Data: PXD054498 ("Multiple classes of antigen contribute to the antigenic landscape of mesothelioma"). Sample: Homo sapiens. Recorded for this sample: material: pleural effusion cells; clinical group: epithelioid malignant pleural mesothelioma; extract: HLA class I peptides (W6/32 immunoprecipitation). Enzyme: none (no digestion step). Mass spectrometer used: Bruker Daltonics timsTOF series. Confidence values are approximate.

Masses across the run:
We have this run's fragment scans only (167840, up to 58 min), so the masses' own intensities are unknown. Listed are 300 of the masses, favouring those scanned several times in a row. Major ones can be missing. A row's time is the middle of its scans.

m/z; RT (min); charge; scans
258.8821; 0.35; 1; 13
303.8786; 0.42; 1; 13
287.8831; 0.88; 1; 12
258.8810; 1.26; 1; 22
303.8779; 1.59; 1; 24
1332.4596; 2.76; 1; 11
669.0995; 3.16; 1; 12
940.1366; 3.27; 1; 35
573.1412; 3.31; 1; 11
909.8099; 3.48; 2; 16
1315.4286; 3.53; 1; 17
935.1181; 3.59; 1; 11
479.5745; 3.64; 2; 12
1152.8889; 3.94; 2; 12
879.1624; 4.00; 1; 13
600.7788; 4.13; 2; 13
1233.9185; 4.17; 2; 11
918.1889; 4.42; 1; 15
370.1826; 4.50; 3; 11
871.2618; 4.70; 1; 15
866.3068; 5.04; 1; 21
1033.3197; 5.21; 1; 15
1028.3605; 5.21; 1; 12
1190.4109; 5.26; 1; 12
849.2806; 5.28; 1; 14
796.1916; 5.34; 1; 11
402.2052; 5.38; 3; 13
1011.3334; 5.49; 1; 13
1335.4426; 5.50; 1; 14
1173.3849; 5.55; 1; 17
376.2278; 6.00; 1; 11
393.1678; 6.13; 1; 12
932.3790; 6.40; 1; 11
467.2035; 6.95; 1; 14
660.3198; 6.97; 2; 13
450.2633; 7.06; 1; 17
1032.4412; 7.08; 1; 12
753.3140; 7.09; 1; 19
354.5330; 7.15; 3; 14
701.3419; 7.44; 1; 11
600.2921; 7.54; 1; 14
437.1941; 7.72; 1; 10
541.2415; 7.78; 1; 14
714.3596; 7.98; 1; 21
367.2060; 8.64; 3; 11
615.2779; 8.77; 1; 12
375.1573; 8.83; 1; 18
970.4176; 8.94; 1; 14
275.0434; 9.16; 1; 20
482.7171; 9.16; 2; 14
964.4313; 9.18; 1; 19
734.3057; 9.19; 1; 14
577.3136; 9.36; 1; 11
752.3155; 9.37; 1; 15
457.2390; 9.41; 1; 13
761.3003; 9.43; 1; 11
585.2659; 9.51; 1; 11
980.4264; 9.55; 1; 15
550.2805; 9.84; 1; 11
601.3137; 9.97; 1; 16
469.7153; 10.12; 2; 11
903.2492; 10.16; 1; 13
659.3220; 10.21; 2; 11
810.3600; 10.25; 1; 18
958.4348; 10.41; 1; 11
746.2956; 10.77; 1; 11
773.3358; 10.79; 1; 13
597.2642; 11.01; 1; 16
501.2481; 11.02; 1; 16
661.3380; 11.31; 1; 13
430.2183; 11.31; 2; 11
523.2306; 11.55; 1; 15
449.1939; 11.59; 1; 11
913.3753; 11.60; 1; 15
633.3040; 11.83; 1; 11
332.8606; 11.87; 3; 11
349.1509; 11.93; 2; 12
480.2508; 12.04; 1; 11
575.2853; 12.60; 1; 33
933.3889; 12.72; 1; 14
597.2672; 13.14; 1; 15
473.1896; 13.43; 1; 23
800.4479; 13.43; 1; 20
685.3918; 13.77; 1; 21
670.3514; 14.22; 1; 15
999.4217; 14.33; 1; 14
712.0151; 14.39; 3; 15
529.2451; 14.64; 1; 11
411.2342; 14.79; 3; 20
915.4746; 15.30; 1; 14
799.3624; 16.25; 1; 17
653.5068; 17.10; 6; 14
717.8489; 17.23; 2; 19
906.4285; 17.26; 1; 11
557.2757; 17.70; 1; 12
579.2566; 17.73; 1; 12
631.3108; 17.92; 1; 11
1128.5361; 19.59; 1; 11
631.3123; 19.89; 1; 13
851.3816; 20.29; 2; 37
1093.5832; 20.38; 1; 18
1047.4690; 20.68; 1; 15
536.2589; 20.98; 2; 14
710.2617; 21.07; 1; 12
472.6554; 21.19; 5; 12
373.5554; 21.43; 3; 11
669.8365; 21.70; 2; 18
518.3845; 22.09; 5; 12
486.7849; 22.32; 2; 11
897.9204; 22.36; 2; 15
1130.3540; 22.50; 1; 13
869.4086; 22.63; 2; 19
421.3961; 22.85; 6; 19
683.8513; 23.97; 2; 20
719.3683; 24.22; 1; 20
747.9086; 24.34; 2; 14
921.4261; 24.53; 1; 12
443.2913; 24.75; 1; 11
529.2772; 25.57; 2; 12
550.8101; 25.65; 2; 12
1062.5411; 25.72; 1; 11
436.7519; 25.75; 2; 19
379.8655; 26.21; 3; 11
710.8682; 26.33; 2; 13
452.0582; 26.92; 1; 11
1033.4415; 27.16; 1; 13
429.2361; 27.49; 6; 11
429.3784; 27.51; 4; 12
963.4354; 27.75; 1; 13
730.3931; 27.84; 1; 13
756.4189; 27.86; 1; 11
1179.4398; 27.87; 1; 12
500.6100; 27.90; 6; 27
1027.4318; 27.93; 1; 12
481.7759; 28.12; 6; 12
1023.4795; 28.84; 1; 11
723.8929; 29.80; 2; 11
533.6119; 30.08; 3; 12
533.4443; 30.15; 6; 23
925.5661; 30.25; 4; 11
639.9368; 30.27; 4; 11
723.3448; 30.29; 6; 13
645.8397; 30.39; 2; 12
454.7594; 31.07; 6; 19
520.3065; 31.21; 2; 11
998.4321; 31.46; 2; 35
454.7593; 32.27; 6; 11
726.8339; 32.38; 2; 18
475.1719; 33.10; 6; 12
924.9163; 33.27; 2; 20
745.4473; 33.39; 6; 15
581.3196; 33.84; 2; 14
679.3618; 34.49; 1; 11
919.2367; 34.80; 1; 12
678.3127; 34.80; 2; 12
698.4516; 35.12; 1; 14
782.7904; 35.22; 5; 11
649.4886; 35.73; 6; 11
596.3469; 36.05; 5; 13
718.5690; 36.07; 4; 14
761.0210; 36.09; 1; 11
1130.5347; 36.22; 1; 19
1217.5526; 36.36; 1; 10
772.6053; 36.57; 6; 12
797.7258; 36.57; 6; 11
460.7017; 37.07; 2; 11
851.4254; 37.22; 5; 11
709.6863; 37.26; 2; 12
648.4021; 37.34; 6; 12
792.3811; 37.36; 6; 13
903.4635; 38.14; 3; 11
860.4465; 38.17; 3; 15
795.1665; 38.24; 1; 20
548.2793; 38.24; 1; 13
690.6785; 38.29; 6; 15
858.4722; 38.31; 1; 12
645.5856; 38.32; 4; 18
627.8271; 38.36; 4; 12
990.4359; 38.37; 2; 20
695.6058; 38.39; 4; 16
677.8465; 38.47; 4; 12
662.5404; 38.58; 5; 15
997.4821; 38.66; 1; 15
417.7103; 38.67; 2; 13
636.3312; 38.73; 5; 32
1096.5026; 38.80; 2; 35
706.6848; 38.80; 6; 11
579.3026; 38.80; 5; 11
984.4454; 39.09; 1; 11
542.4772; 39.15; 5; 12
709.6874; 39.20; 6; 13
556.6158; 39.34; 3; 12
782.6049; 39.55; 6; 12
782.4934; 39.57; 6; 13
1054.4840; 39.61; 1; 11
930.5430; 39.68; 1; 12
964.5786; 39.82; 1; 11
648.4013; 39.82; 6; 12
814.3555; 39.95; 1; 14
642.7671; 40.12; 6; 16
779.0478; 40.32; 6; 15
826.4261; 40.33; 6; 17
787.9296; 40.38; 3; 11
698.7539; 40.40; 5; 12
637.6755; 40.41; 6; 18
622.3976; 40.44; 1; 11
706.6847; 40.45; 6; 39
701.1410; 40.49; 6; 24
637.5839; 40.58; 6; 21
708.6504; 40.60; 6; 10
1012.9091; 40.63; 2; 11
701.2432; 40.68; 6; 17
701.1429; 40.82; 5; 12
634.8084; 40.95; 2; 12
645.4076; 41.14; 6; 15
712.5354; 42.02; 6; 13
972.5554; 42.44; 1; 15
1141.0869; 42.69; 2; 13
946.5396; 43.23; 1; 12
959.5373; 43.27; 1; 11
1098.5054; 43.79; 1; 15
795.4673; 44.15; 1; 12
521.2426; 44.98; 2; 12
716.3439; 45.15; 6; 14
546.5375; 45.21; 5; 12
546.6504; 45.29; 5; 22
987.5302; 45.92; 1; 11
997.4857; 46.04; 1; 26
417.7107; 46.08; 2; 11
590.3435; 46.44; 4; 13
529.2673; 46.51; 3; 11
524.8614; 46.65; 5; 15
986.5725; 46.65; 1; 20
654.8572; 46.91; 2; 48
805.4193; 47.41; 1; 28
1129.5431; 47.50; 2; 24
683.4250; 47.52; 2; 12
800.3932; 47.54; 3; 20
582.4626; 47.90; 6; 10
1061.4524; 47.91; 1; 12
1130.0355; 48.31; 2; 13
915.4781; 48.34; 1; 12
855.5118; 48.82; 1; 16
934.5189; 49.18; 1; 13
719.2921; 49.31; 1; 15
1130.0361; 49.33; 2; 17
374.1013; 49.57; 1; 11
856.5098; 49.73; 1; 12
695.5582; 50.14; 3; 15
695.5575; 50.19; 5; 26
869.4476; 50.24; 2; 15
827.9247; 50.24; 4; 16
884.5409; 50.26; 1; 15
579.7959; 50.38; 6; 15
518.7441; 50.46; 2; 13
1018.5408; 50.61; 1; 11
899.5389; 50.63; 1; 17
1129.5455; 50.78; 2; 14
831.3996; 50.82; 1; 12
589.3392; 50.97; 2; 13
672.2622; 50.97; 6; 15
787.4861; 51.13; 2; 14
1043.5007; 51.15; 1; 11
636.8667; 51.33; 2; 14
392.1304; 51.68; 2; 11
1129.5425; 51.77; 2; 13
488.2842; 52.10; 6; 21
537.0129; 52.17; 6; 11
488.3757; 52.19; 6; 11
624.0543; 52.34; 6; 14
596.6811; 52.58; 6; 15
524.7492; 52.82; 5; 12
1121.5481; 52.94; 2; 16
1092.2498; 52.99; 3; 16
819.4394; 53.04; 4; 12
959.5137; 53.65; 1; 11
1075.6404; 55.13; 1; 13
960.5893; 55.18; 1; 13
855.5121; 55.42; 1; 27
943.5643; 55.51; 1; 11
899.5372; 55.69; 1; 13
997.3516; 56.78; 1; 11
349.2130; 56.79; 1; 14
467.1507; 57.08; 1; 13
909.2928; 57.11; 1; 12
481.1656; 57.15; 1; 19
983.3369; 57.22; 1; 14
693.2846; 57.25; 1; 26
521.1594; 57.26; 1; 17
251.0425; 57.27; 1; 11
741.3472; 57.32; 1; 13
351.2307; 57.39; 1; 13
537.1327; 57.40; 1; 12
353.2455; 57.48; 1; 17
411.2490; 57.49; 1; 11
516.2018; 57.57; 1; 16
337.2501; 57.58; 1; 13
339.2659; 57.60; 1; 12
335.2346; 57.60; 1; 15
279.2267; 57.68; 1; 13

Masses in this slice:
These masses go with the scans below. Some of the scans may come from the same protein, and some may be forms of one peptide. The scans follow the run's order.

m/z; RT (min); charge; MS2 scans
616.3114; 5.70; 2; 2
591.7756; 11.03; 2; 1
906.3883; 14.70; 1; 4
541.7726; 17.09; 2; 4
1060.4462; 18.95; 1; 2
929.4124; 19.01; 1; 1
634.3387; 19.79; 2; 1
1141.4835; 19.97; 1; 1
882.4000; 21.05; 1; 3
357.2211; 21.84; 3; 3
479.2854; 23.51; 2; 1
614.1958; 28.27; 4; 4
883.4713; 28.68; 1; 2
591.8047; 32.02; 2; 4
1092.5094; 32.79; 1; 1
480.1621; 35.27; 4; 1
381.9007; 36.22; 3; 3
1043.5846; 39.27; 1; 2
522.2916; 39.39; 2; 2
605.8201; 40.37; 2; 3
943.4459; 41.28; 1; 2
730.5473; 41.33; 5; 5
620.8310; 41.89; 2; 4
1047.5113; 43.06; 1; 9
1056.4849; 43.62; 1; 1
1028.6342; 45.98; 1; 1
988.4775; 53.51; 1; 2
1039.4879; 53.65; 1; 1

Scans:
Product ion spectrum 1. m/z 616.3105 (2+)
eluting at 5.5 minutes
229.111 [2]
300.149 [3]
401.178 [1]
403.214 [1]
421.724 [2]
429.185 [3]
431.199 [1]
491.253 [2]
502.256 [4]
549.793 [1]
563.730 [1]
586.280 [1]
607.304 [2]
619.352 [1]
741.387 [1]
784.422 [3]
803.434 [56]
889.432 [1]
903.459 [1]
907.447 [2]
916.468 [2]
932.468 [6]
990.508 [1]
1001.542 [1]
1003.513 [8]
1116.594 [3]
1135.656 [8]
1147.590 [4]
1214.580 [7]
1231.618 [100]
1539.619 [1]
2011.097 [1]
Peptide call: DLAEPSKSQTR
How sure: 99%
Other contenders: none found
Source protein: Ubiquitin carboxyl-terminal hydrolase 48 (USP48, Q86UV5)
Peak annotations:
229.11,b2
300.15,b3
429.19,b4
491.25,y4
502.26,y9^2
549.79,y10-H2O^2
607.30,precursor-H2O^2
619.35,y5
741.39,b7
803.43,y7
932.47,y8
1003.51,y9
1116.59,y10
1231.62,precursor

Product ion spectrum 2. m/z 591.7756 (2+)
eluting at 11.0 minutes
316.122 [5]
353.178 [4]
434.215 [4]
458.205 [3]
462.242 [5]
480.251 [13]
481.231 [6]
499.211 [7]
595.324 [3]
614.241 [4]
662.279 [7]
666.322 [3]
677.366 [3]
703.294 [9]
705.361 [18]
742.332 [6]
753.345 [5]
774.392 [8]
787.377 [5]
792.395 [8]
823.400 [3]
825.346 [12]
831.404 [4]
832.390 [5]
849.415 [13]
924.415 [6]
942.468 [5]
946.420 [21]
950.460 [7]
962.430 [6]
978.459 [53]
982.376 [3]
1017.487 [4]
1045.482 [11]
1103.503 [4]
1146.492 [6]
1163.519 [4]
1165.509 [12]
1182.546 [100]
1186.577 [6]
Peptide call: HVKDPQSGEW
How sure: 99%
Other contenders: none found
Source protein: Ubiquitin carboxyl-terminal hydrolase 48 (USP48, Q86UV5)
Peak annotations:
316.12,y2-H2O
353.18,b6^2
462.24,b4-H2O
480.25,b4
499.21,int PQSGE
677.37,a6
703.29,y6
705.36,b6
774.39,b7-H2O
792.40,b7
831.40,b8-H2O
832.39,b8-NH3
849.42,b8
946.42,y8
950.46,a9
978.46,b9
1045.48,y9
1182.55,precursor

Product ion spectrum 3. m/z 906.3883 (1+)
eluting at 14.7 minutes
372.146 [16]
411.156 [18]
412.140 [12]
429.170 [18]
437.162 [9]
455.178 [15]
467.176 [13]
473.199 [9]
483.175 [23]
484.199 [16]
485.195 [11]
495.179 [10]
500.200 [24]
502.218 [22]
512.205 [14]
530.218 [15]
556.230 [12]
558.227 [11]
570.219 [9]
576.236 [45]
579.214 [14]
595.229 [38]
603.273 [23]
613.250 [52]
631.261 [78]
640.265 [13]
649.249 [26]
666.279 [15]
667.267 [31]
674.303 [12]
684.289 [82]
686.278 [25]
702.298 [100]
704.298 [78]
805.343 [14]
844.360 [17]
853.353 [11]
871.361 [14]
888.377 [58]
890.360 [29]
Peptide call: TTQGGGEAW
How sure: 99%
Other contenders: none found
Source protein: Macrosialin (CD68, P34810)
Peak annotations:
485.20,b6-NH3
502.22,b6
558.23,y6-H2O
576.24,y6
603.27,a7
613.25,b7-H2O
631.26,b7
674.30,a8
684.29,b8-H2O
686.28,y7-H2O
702.30,b8
704.30,y7
805.34,y8
888.38,precursor-H2O

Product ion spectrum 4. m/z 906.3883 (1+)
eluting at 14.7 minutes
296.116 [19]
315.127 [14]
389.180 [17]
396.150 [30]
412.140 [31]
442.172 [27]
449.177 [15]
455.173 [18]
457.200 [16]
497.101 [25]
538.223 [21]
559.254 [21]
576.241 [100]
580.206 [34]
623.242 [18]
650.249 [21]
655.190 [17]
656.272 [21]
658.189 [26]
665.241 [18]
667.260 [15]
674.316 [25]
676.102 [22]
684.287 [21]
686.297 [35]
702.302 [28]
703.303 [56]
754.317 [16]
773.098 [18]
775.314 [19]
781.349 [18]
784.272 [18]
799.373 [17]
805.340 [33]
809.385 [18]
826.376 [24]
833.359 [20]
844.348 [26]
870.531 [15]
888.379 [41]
The same precursor as scan 3 and at about the same time. Shared peaks include that scan's b8, y6 and y8.
Peptide call: TTQGGGEAW
How sure: 90%
Other contenders: none found
Source protein: Macrosialin (CD68, P34810)
Peak annotations:
315.13,int GGEA
576.24,y6
674.32,a8
684.29,b8-H2O
686.30,y7-H2O
702.30,b8
805.34,y8
888.38,precursor-H2O

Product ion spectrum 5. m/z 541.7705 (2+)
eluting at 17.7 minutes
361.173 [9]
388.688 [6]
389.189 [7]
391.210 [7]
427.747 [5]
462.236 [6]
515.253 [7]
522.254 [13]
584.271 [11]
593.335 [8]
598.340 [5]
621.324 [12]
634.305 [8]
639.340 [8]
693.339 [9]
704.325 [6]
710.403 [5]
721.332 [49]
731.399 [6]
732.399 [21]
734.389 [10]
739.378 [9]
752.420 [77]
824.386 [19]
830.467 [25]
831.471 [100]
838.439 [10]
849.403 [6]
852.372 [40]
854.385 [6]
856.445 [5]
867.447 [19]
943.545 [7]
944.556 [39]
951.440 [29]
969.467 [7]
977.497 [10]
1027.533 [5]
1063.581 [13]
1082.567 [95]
Peptide call: SQDPRHMVL
How sure: 99%
Other contenders: none found
Source protein: Mediator of RNA polymerase II transcription subunit 25 (MED25, Q71SY5)
Peak annotations:
361.17,b6^2
522.25,int PRHM
584.27,b5
621.32,int PRHMV
693.34,a6
721.33,b6
752.42,y6
824.39,a7
852.37,b7
867.45,y7
951.44,b8
977.50,y8-H2O

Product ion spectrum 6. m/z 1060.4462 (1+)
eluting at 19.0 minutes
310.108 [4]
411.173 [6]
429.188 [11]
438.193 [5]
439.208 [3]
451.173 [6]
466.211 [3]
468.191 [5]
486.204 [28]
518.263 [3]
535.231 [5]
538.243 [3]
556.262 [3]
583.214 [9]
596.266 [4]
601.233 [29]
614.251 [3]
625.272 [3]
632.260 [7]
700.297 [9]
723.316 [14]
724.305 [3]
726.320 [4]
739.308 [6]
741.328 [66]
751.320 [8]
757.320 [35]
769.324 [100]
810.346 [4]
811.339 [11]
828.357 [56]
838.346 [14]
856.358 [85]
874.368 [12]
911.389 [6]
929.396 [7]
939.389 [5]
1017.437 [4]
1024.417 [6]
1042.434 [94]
Peptide call: MTAGVDGHSW
How sure: 99%
Other contenders: none found
Source protein: Nuclear pore complex protein Nup155 (NUP155, O75694)
Peak annotations:
310.11,int DGH
411.17,y3-H2O
429.19,y3
468.19,y4-H2O
486.20,y4
583.21,y5-H2O
601.23,y5
614.25,b7-H2O
632.26,b7
700.30,y6
739.31,y7-H2O
741.33,a8
751.32,b8-H2O
757.32,y7
769.32,b8
810.35,y8-H2O
828.36,y8
838.35,b9-H2O
856.36,b9
911.39,y9-H2O
929.40,y9
1042.43,precursor-H2O

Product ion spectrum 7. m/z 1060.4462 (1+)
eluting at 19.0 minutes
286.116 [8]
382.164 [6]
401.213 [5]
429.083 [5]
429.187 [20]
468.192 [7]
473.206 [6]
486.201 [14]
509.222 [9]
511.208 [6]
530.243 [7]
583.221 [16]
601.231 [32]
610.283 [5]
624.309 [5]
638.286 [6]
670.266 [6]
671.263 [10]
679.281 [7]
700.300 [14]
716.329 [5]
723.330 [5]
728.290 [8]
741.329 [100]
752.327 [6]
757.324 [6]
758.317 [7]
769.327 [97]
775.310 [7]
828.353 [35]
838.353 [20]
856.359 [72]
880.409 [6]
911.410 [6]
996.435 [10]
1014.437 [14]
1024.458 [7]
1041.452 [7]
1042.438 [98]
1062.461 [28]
Same precursor as scan 6 and at about the same time. Recurring here: that scan's b8, b9, y3, y4, y5, y6, y7 and y8.
Peptide call: MTAGVDGHSW
How sure: 99%
Other contenders: none found
Source protein: Nuclear pore complex protein Nup155 (NUP155, O75694)
Peak annotations:
429.19,y3
468.19,y4-H2O
486.20,y4
583.22,y5-H2O
601.23,y5
700.30,y6
741.33,a8
757.32,y7
769.33,b8
828.35,y8
838.35,b9-H2O
856.36,b9
911.41,y9-H2O
1042.44,precursor-H2O

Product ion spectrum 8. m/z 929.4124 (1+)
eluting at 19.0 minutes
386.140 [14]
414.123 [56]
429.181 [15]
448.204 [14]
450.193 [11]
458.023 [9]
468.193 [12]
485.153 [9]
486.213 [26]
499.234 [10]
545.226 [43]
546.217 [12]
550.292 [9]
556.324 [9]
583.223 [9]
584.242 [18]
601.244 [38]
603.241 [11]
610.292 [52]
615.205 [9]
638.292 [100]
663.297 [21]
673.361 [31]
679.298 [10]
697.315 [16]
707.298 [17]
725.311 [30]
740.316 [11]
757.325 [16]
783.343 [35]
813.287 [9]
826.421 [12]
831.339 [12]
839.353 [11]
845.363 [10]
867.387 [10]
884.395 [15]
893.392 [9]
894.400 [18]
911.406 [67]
Relative to scan 6, the neutral mass is about 131.03 Da lighter. Recurring here: that scan's y3, y4, y5 and y7. Shifted by that mass: that scan's b8 to 638.29 (b7 here), b9 to 725.31 (b8 here).
Peptide call: TAGVDGHSW
How sure: 99%
Other contenders: none found
Source protein: Nuclear pore complex protein Nup155 (NUP155, O75694)
Peak annotations:
429.18,y3
468.19,y4-H2O
486.21,y4
583.22,y5-H2O
601.24,y5
610.29,a7
638.29,b7
707.30,b8-H2O
725.31,b8
757.33,y7
911.41,precursor-H2O

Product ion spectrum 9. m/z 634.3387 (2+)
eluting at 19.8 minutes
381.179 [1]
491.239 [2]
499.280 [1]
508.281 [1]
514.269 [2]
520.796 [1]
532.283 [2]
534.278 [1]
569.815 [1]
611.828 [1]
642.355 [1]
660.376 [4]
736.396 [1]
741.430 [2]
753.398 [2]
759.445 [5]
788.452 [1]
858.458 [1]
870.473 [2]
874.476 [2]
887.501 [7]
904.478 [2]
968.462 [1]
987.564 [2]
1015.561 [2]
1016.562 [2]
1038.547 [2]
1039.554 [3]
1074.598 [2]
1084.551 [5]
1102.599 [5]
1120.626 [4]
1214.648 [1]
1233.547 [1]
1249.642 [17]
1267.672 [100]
Peptide call: EVFRKVQQSF
How sure: 99%
Other contenders: none found
Source protein: Caspase-4 (CASP4, P49662)
Peak annotations:
381.18,y3
499.28,b8-H2O^2
508.28,b8^2
514.27,b4-H2O
532.28,b4
569.82,y9^2
642.36,b5-H2O
660.38,b5
736.40,y6
741.43,b6-H2O
759.45,b6
870.47,b7-NH3
874.48,y7-H2O
887.50,b7
987.56,a8
1015.56,b8
1016.56,b8 M+1
1039.55,y8
1074.60,a9
1102.60,b9
1120.63,y9-H2O
1267.67,precursor

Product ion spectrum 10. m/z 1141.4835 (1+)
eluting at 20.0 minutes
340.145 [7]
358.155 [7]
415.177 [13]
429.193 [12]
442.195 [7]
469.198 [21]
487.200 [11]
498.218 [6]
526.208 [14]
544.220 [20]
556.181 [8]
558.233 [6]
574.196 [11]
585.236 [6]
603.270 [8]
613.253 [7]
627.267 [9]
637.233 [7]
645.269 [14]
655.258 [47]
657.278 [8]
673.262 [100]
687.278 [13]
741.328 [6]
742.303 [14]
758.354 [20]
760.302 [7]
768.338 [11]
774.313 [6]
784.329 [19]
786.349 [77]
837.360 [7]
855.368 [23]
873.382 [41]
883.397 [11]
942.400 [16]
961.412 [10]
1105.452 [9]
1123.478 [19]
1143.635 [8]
Peptide call: EEVEGEISSY
How sure: 99%
Other contenders: none found
Source protein: Transcription factor IIIB 90 kDa subunit (BRF1, Q92994)
Peak annotations:
358.16,b3
415.18,int EVEG
429.19,int EGEI
487.20,b4
526.21,b5-H2O
544.22,b5
645.27,a6
655.26,b6-H2O
673.26,b6
758.35,a7
768.34,b7-H2O
784.33,y7
786.35,b7
855.37,b8-H2O
873.38,b8
883.40,y8
942.40,b9-H2O
1123.48,precursor-H2O

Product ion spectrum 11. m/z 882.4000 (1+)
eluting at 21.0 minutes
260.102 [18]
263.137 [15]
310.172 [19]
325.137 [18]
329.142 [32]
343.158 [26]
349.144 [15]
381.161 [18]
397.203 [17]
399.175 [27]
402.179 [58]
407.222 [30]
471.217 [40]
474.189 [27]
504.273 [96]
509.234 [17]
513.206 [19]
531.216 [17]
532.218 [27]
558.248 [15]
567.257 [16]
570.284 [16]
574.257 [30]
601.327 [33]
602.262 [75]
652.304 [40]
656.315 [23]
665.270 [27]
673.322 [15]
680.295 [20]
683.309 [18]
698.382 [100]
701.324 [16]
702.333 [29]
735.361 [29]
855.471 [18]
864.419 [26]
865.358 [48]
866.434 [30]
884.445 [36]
Peptide call: EAAAMGAVY
How sure: 99%
Other contenders: none found
Source protein: Hypoxia up-regulated protein 1 (HYOU1, Q9Y4L1)
Peak annotations:
260.10,int AMG
263.14,y2-H2O
343.16,b4
474.19,b5
513.21,b6-H2O
531.22,b6
574.26,a7
602.26,b7
673.32,a8
683.31,b8-H2O
701.32,b8
865.36,precursor-NH3

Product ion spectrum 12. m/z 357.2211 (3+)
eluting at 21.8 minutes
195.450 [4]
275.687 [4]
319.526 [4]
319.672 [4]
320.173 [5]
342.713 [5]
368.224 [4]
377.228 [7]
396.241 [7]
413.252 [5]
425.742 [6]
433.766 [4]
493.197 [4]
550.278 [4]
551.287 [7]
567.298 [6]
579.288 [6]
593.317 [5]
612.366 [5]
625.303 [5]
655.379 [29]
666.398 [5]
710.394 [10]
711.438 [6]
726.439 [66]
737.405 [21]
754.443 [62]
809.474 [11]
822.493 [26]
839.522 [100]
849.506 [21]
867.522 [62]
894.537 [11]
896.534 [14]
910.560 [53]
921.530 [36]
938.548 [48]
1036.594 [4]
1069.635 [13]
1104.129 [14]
Peptide call: MVPKRVQVI
How sure: 45%
Other contenders: none found
Source protein: Glia-derived nexin (SERPINE2, P07093), if the peptide is right
Peak annotations:
612.37,b5
711.44,b6
822.49,b7-NH3
839.52,b7
910.56,a8
921.53,b8-NH3
938.55,b8

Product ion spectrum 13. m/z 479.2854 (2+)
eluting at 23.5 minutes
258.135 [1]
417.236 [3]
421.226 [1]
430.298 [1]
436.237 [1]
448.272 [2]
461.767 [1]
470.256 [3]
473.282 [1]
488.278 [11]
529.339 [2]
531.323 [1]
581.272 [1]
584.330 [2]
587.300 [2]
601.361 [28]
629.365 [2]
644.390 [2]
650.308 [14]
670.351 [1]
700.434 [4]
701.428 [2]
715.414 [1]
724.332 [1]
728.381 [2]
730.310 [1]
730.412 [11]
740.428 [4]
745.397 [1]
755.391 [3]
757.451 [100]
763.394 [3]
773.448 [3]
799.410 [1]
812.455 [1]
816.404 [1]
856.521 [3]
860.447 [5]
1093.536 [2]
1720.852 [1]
Peptide call: TVGVIAIER
How sure: 99%
Other contenders: none found
Source protein: WD repeat-containing protein 11 (WDR11, Q9BZH6)
Peak annotations:
258.14,b3
417.24,y3
470.26,y4-H2O
488.28,y4
584.33,y5-NH3
601.36,y5
700.43,y6
701.43,y6 M+1
740.43,y7-NH3
757.45,y7
856.52,y8

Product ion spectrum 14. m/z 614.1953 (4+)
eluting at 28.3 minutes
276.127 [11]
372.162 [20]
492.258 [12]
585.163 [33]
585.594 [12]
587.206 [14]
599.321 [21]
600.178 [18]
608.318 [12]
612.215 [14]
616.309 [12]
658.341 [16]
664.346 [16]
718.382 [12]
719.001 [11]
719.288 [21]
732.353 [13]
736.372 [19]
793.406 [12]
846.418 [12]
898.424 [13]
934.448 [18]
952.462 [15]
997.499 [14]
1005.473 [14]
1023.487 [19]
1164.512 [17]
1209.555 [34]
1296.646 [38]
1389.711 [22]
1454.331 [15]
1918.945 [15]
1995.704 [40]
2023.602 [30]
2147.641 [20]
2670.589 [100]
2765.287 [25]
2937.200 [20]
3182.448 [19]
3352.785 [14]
Peptide call: none found

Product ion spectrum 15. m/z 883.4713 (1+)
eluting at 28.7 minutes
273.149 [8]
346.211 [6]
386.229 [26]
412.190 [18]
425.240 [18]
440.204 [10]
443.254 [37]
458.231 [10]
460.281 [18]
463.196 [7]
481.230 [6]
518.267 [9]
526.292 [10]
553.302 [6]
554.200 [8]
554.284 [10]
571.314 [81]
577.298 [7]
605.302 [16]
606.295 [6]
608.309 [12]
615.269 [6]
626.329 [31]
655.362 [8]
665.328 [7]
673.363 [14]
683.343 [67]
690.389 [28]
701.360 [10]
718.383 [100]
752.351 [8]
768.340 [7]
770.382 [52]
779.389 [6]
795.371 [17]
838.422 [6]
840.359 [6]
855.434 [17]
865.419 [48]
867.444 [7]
Peptide call: ISGKGQFF
How sure: 90%
Other contenders: none found
Source protein: Protein FRA10AC1 (FRA10AC1, Q70Z53)
Peak annotations:
273.15,int SGK
386.23,b4
425.24,b5-H2O
443.25,b5
553.30,b6-H2O
554.28,b6-NH3
571.31,b6
626.33,y5
683.34,y6
690.39,a7
701.36,b7-NH3
718.38,b7
752.35,y7-H2O
770.38,y7
865.42,precursor-H2O

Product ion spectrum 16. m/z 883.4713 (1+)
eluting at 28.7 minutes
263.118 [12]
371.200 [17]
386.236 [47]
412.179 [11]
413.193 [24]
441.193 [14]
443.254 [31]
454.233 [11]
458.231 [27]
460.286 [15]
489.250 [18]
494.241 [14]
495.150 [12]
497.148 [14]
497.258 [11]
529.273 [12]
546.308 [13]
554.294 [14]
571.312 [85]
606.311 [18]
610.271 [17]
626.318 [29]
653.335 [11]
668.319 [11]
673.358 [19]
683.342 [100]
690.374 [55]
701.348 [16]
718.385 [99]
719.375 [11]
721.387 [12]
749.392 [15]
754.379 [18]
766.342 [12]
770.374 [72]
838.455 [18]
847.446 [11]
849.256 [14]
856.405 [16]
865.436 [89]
The same precursor as scan 15 and at about the same time. Recurring here: scan 15's b4, b5, b6, b7, y5, y6 and y7.
Peptide call: ISGKGQFF
How sure: 90%
Other contenders: none found
Source protein: Protein FRA10AC1 (FRA10AC1, Q70Z53)
Peak annotations:
371.20,int GKGQ
386.24,b4
443.25,b5
554.29,b6-NH3
571.31,b6
626.32,y5
683.34,y6
690.37,a7
701.35,b7-NH3
718.39,b7
770.37,y7
865.44,precursor-H2O

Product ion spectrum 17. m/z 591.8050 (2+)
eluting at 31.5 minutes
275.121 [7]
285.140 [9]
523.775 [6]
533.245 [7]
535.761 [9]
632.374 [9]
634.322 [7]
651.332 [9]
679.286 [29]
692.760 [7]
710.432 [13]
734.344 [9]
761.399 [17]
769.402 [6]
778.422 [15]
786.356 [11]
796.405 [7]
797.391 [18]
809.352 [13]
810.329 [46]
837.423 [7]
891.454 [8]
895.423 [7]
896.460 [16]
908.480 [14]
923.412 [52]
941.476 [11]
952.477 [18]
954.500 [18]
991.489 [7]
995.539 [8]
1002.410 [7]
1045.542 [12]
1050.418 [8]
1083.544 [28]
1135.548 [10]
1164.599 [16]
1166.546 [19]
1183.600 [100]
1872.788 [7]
Peptide call: HHFEQMLKL
How sure: 99%
Other contenders: none found
Source protein: Nuclear pore complex protein Nup155 (NUP155, O75694)
Peak annotations:
275.12,b2
632.37,y5
679.29,b5
761.40,y6
810.33,b6
891.45,y7-NH3
895.42,a7
908.48,y7
923.41,b7
1045.54,y8

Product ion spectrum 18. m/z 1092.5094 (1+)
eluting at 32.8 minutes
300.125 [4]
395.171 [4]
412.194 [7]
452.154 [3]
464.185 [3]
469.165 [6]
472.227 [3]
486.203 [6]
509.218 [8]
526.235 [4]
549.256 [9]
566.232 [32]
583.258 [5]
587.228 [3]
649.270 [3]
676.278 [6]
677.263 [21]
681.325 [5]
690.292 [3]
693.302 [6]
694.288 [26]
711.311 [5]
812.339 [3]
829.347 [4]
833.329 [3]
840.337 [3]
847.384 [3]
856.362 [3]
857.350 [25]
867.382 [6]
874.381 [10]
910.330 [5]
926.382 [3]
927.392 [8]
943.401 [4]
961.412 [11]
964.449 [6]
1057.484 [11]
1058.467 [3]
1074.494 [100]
Peptide call: QPWNGQYSL
How sure: 99%
Other contenders: none found
Source protein: WD repeat-containing protein 11 (WDR11, Q9BZH6)
Peak annotations:
300.13,int NGQ
412.19,b3
486.20,int WNGQ
509.22,b4-NH3
526.24,b4
549.26,y5-H2O
566.23,b5-NH3
583.26,b5
681.33,y6
693.30,b6-H2O
694.29,b6-NH3
711.31,b6
856.36,b7-H2O
857.35,b7-NH3
867.38,y7
874.38,b7
943.40,b8-H2O
961.41,b8
964.45,y8
1074.49,precursor-H2O

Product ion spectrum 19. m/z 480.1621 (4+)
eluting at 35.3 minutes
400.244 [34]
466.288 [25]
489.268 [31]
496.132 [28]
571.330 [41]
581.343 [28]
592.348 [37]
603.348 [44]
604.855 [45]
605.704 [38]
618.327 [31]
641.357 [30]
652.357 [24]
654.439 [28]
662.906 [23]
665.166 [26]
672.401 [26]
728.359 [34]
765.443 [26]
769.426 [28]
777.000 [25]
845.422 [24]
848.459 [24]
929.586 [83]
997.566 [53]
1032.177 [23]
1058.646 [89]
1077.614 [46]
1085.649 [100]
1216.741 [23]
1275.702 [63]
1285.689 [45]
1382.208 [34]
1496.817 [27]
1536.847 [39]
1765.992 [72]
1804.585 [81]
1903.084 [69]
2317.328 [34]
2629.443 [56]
Peptide call: unassigned

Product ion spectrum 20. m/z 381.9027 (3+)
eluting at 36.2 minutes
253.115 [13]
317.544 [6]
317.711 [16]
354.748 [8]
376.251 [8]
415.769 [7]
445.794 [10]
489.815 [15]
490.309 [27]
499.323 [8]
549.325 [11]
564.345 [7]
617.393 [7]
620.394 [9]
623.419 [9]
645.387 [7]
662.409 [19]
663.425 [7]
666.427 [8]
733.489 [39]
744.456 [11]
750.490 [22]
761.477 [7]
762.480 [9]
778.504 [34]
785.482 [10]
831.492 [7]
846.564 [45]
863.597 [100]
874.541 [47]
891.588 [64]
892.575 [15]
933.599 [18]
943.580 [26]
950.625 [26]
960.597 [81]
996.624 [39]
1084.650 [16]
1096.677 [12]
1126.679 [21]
Peptide call: not identified

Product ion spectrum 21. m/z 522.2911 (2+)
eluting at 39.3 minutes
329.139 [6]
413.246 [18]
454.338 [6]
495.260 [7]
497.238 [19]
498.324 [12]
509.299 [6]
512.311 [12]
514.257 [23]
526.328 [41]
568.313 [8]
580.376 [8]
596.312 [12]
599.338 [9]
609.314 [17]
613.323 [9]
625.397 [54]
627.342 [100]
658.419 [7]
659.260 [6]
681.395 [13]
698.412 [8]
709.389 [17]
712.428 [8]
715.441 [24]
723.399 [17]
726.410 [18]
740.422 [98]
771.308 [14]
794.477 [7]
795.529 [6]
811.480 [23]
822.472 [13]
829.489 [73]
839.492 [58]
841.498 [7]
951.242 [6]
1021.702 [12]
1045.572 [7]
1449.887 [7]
Peptide call: DVNGKIIVW
How sure: 99%
Other contenders: none found
Source protein: WD repeat-containing protein 11 (WDR11, Q9BZH6)
Peak annotations:
329.14,b3
413.25,int NGKI
454.34,int KIIV
497.24,b5-NH3
512.31,y4-H2O
514.26,b5
599.34,a6
627.34,b6
658.42,y5
698.41,y6-NH3
712.43,a7
715.44,y6
723.40,b7-NH3
740.42,b7
822.47,b8-NH3
829.49,y7
839.49,b8

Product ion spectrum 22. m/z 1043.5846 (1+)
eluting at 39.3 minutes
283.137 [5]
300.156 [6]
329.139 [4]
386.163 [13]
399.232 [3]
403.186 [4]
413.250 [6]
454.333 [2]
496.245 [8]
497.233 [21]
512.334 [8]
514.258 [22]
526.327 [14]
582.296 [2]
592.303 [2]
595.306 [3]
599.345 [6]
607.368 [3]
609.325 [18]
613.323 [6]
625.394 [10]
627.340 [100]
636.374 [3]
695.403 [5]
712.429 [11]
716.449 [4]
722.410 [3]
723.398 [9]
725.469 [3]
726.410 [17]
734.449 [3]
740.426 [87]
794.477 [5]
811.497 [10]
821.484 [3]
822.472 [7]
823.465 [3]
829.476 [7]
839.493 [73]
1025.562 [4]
Same neutral mass as scan 21, at another charge and at about the same time. The peaks in common include that scan's b3, b5, b6, b7, b8 and y7.
Peptide call: DVNGKIIVW
How sure: 99%
Other contenders: none found
Source protein: WD repeat-containing protein 11 (WDR11, Q9BZH6)
Peak annotations:
329.14,b3
386.16,b4
399.23,y3-H2O
413.25,int NGKI
454.33,int KIIV
496.25,b5-H2O
497.23,b5-NH3
514.26,b5
599.35,a6
609.33,b6-H2O
627.34,b6
712.43,a7
722.41,b7-H2O
723.40,b7-NH3
740.43,b7
811.50,a8
821.48,b8-H2O
822.47,b8-NH3
823.47,b8-NH3 M+1
829.48,y7
839.49,b8
1025.56,precursor-H2O

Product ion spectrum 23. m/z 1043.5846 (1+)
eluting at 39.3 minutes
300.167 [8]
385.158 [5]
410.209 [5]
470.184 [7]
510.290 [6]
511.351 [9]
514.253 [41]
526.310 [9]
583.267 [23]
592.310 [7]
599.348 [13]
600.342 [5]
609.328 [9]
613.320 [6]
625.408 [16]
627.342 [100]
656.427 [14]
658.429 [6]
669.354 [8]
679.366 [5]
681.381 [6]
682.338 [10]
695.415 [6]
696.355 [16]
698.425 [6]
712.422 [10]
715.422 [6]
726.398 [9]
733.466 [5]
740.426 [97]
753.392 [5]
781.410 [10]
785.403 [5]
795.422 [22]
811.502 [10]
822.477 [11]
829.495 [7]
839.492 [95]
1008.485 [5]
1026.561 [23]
Same precursor as scan 22 and at about the same time. The peaks in common include that scan's b5, b6, b7, b8 and y7.
Peptide call: DVNGKIIVW
How sure: 99%
Other contenders: none found
Source protein: WD repeat-containing protein 11 (WDR11, Q9BZH6)
Peak annotations:
300.17,int NGK
514.25,b5
599.35,a6
600.34,a6 M+1
609.33,b6-H2O
627.34,b6
658.43,y5
698.43,y6-NH3
712.42,a7
715.42,y6
740.43,b7
811.50,a8
822.48,b8-NH3
829.50,y7
839.49,b8
1026.56,precursor-NH3

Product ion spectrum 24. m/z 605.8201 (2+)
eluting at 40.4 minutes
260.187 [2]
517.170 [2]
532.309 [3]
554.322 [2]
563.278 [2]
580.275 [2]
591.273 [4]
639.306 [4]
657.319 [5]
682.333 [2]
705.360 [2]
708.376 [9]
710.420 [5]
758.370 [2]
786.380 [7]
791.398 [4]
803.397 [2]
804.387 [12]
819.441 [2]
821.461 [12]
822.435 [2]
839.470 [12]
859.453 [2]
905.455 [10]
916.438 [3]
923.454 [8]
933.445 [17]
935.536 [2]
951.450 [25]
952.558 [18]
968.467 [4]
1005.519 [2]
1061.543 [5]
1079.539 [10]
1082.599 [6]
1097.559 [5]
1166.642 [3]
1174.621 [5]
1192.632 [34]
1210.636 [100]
Peptide call: EEIERFFKL
How sure: 99%
Other contenders: none found
Source protein: Nuclear pore complex protein Nup155 (NUP155, O75694)
Peak annotations:
260.19,y2
532.31,y8-H2O^2
554.32,y4
580.28,int ERFF
639.31,b5-H2O
657.32,b5
710.42,y5
786.38,b6-H2O
804.39,b6
821.46,y6-H2O
822.44,y6-NH3
839.47,y6
923.45,a7
933.45,b7-H2O
935.54,y7-NH3
951.45,b7
952.56,y7
1061.54,b8-H2O
1079.54,b8
1210.64,precursor

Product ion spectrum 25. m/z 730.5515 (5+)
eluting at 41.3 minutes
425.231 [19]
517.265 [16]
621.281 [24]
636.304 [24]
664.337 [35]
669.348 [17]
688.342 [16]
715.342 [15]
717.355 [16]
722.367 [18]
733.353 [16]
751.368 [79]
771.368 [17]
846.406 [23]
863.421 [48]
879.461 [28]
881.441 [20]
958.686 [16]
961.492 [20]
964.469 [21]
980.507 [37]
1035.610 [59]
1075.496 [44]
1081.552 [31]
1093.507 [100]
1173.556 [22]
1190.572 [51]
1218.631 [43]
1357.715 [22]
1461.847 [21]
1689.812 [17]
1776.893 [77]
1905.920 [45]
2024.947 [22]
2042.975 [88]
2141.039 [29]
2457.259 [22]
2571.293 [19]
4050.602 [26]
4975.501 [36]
Peptide call: not identified

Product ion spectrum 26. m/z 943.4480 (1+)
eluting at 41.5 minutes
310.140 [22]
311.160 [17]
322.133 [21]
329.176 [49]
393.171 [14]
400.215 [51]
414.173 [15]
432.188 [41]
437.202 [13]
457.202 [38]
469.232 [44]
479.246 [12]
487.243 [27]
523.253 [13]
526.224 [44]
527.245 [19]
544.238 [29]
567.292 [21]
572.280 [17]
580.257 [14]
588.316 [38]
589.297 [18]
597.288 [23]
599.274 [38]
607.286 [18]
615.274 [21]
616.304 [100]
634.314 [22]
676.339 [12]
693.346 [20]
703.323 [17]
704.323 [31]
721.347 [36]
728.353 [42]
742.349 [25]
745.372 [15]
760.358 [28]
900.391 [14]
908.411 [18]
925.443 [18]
Peptide call: NTIASFSGF
How sure: 99%
Other contenders: none found
Source protein: Transmembrane protein 200A (TMEM200A, Q86VY9)
Peak annotations:
310.14,y3
322.13,int SFS
329.18,b3
393.17,int ASFS
400.22,b4
457.20,y4
469.23,b5-H2O
487.24,b5
526.22,y5-H2O
544.24,y5
615.27,y6
616.30,b6-H2O
634.31,b6
693.35,a7
703.32,b7-H2O
704.32,b7-NH3
721.35,b7
728.35,y7
760.36,b8-H2O
925.44,precursor-H2O

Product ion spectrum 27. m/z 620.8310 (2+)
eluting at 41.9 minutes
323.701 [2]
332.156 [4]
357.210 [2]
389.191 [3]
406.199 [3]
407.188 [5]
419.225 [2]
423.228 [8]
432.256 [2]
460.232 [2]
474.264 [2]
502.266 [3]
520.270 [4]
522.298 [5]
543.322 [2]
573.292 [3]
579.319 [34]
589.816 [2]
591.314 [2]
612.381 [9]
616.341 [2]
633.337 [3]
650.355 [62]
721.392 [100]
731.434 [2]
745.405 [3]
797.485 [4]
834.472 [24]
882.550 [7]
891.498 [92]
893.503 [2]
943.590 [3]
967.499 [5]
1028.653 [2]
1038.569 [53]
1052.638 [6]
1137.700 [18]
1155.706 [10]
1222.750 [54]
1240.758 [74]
Peptide call: TTFGLAAGVFTR
How sure: 99%
Other contenders: none found
Source protein: 4-trimethylaminobutyraldehyde dehydrogenase (ALDH9A1, P49189)
Peak annotations:
332.16,b3-H2O
406.20,y3-NH3
407.19,b4
419.23,int TFGL
423.23,y3
502.27,b5-H2O
520.27,b5
522.30,y4
573.29,b6-H2O
579.32,y5
591.31,b6
633.34,y6-NH3
650.36,y6
721.39,y7
834.47,y8
891.50,y9
1038.57,y10

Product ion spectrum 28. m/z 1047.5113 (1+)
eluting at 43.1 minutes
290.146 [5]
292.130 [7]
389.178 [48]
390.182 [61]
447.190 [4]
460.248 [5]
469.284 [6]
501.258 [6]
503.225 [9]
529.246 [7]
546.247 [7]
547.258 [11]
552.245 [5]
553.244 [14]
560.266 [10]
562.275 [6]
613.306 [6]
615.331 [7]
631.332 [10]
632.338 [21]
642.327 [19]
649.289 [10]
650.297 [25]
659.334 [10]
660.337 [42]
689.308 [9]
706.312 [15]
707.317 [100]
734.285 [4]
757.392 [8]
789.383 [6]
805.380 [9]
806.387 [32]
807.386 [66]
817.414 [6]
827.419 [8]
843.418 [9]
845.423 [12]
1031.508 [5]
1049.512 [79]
Peptide call: EIVGPYPSW
How sure: 99%
Other contenders: none found
Source protein: Ceramide synthase 6 (CERS6, Q6ZMG9)
Peak annotations:
292.13,y2
389.18,y3
552.25,y4
631.33,a6
649.29,y5
659.33,b6
706.31,y6
805.38,y7
843.42,b8

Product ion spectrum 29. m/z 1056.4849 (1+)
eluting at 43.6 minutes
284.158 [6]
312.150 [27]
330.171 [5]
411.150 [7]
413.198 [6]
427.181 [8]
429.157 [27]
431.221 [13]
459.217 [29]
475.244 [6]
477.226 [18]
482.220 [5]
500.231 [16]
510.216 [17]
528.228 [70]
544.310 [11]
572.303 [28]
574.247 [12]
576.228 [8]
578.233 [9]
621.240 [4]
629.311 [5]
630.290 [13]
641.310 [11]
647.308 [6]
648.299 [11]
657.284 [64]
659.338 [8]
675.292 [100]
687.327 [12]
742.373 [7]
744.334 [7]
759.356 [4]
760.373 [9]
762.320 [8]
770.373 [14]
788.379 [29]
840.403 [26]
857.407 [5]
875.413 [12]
Peptide call: DTPDVFISY
How sure: 99%
Other contenders: none found
Source protein: NAD(+) hydrolase SARM1 (SARM1, Q6SZW1)
Peak annotations:
312.15,int PDV
411.15,b4-H2O
413.20,int TPDV
429.16,b4
459.22,int PDVF
500.23,a5
510.22,b5-H2O
528.23,b5
572.30,int PDVFI
647.31,a6
657.28,b6-H2O
659.34,int PDVFIS
675.29,b6
760.37,a7
770.37,b7-H2O
788.38,b7
840.40,y7
857.41,b8-H2O
875.41,b8

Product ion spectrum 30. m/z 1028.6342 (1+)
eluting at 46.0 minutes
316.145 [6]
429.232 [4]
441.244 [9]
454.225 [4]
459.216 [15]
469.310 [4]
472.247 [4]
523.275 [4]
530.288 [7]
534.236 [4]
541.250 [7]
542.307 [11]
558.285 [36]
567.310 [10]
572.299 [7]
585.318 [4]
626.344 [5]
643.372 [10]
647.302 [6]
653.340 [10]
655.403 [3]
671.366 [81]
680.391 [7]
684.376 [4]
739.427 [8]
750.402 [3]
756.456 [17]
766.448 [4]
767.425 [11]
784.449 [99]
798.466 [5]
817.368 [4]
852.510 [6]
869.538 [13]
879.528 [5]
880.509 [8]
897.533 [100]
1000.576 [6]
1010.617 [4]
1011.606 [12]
Peptide call: IELICVILL
How sure: 90%
Other contenders: LKNVSELII [5%]
Source protein: Monocarboxylate transporter 7 (SLC16A6, O15403)
Peak annotations, assuming the first:
459.22,int ELIC
572.30,b5
643.37,a6
671.37,b6
756.46,a7
766.45,b7-H2O
784.45,b7
869.54,a8
879.53,b8-H2O
897.53,b8
1010.62,precursor-H2O
1011.61,precursor-NH3

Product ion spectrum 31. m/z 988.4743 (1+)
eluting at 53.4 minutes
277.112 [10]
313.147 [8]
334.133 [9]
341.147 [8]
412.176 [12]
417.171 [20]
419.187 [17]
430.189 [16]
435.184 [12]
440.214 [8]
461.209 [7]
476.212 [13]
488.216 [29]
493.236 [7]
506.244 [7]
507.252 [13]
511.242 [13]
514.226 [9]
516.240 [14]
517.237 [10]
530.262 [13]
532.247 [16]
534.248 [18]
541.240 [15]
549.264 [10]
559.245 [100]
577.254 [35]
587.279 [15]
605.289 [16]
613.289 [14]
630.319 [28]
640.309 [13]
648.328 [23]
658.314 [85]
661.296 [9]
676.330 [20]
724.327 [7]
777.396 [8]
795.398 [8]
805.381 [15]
Peptide call: AAFEGTVFF
How sure: 95%
Other contenders: none found
Source protein: Phospholipid-transporting ATPase IG (ATP11C, Q8NB49)
Peak annotations:
277.11,int FE
313.15,y2
334.13,int FEG
419.19,b4
435.18,int FEGT
476.21,b5
549.26,a6
559.25,b6-H2O
577.25,b6
648.33,a7
658.31,b7-H2O
676.33,b7
805.38,b8-H2O

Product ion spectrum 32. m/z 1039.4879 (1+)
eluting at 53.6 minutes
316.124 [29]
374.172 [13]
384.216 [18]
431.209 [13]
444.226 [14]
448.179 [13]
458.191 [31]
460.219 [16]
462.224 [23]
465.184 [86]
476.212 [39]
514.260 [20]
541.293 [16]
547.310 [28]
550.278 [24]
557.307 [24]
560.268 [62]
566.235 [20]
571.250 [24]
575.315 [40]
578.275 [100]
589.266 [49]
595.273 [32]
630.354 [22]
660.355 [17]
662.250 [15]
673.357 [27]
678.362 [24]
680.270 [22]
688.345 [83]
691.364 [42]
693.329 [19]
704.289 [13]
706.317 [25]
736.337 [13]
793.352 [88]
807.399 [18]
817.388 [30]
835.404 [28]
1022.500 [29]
Peptide call: FVLGGTMEW
How sure: 99%
Other contenders: none found
Source protein: Ubiquinol-cytochrome c reductase complex assembly factor 5 (UQCC5, Q8WVI0)
Peak annotations:
316.12,y2-H2O
465.18,y3
557.31,b6-H2O
566.24,y4
575.32,b6
662.25,y6-H2O
680.27,y6
688.35,b7-H2O
793.35,y7
807.40,a8
817.39,b8-H2O
835.40,b8
1022.50,precursor-NH3

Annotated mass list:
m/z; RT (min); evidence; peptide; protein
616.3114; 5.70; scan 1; DLAEPSKSQTR; USP48
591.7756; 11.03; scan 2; HVKDPQSGEW; USP48
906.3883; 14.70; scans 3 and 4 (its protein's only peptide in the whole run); TTQGGGEAW; CD68 (rests on one peptide)
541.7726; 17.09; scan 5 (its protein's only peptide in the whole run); SQDPRHMVL; MED25 (rests on one peptide)
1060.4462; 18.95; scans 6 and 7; MTAGVDGHSW; NUP155
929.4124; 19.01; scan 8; TAGVDGHSW; NUP155
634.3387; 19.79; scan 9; EVFRKVQQSF; CASP4
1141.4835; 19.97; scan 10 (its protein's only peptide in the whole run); EEVEGEISSY; BRF1 (rests on one peptide)
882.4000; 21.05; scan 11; EAAAMGAVY; HYOU1
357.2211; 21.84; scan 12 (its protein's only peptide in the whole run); MVPKRVQVI (only a guess); SERPINE2, if the peptide is right (rests on one peptide)
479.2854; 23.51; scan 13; TVGVIAIER; WDR11
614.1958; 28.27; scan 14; no label; -
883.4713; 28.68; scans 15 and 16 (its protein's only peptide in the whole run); ISGKGQFF; FRA10AC1 (rests on one peptide)
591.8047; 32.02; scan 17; HHFEQMLKL; NUP155
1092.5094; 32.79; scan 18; QPWNGQYSL; WDR11
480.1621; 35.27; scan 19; no label; -
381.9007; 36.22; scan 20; no label; -
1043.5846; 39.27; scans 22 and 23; DVNGKIIVW; WDR11
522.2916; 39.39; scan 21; DVNGKIIVW; WDR11
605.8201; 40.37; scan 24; EEIERFFKL; NUP155
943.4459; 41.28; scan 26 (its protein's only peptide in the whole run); NTIASFSGF; TMEM200A (rests on one peptide)
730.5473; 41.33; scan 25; no label; -
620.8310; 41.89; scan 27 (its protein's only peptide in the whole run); TTFGLAAGVFTR; ALDH9A1 (rests on one peptide)
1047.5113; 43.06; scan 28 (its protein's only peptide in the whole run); EIVGPYPSW; CERS6 (rests on one peptide)
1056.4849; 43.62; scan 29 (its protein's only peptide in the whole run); DTPDVFISY; SARM1 (rests on one peptide)
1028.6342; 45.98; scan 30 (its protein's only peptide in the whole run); IELICVILL; SLC16A6 (rests on one peptide)
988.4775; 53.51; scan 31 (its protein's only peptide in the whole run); AAFEGTVFF; ATP11C (rests on one peptide)
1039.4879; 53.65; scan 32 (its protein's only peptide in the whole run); FVLGGTMEW; UQCC5 (rests on one peptide)

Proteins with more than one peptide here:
- Scans 1 and 2: 2 peptides of Ubiquitin carboxyl-terminal hydrolase 48 (USP48, Q86UV5). These scans cover residues 357-366 and 389-399 of its 1035 residues.
- Scans 6, 7, 8, 17 and 24: 4 peptides of Nuclear pore complex protein Nup155 (NUP155, O75694). These scans cover residues 450-459, 533-541 and 1018-1026 of its 1391 residues.
- Scans 13, 18, 21, 22 and 23: 3 peptides of WD repeat-containing protein 11 (WDR11, Q9BZH6). These scans cover residues 90-98, 278-286 and 862-870 of its 1224 residues.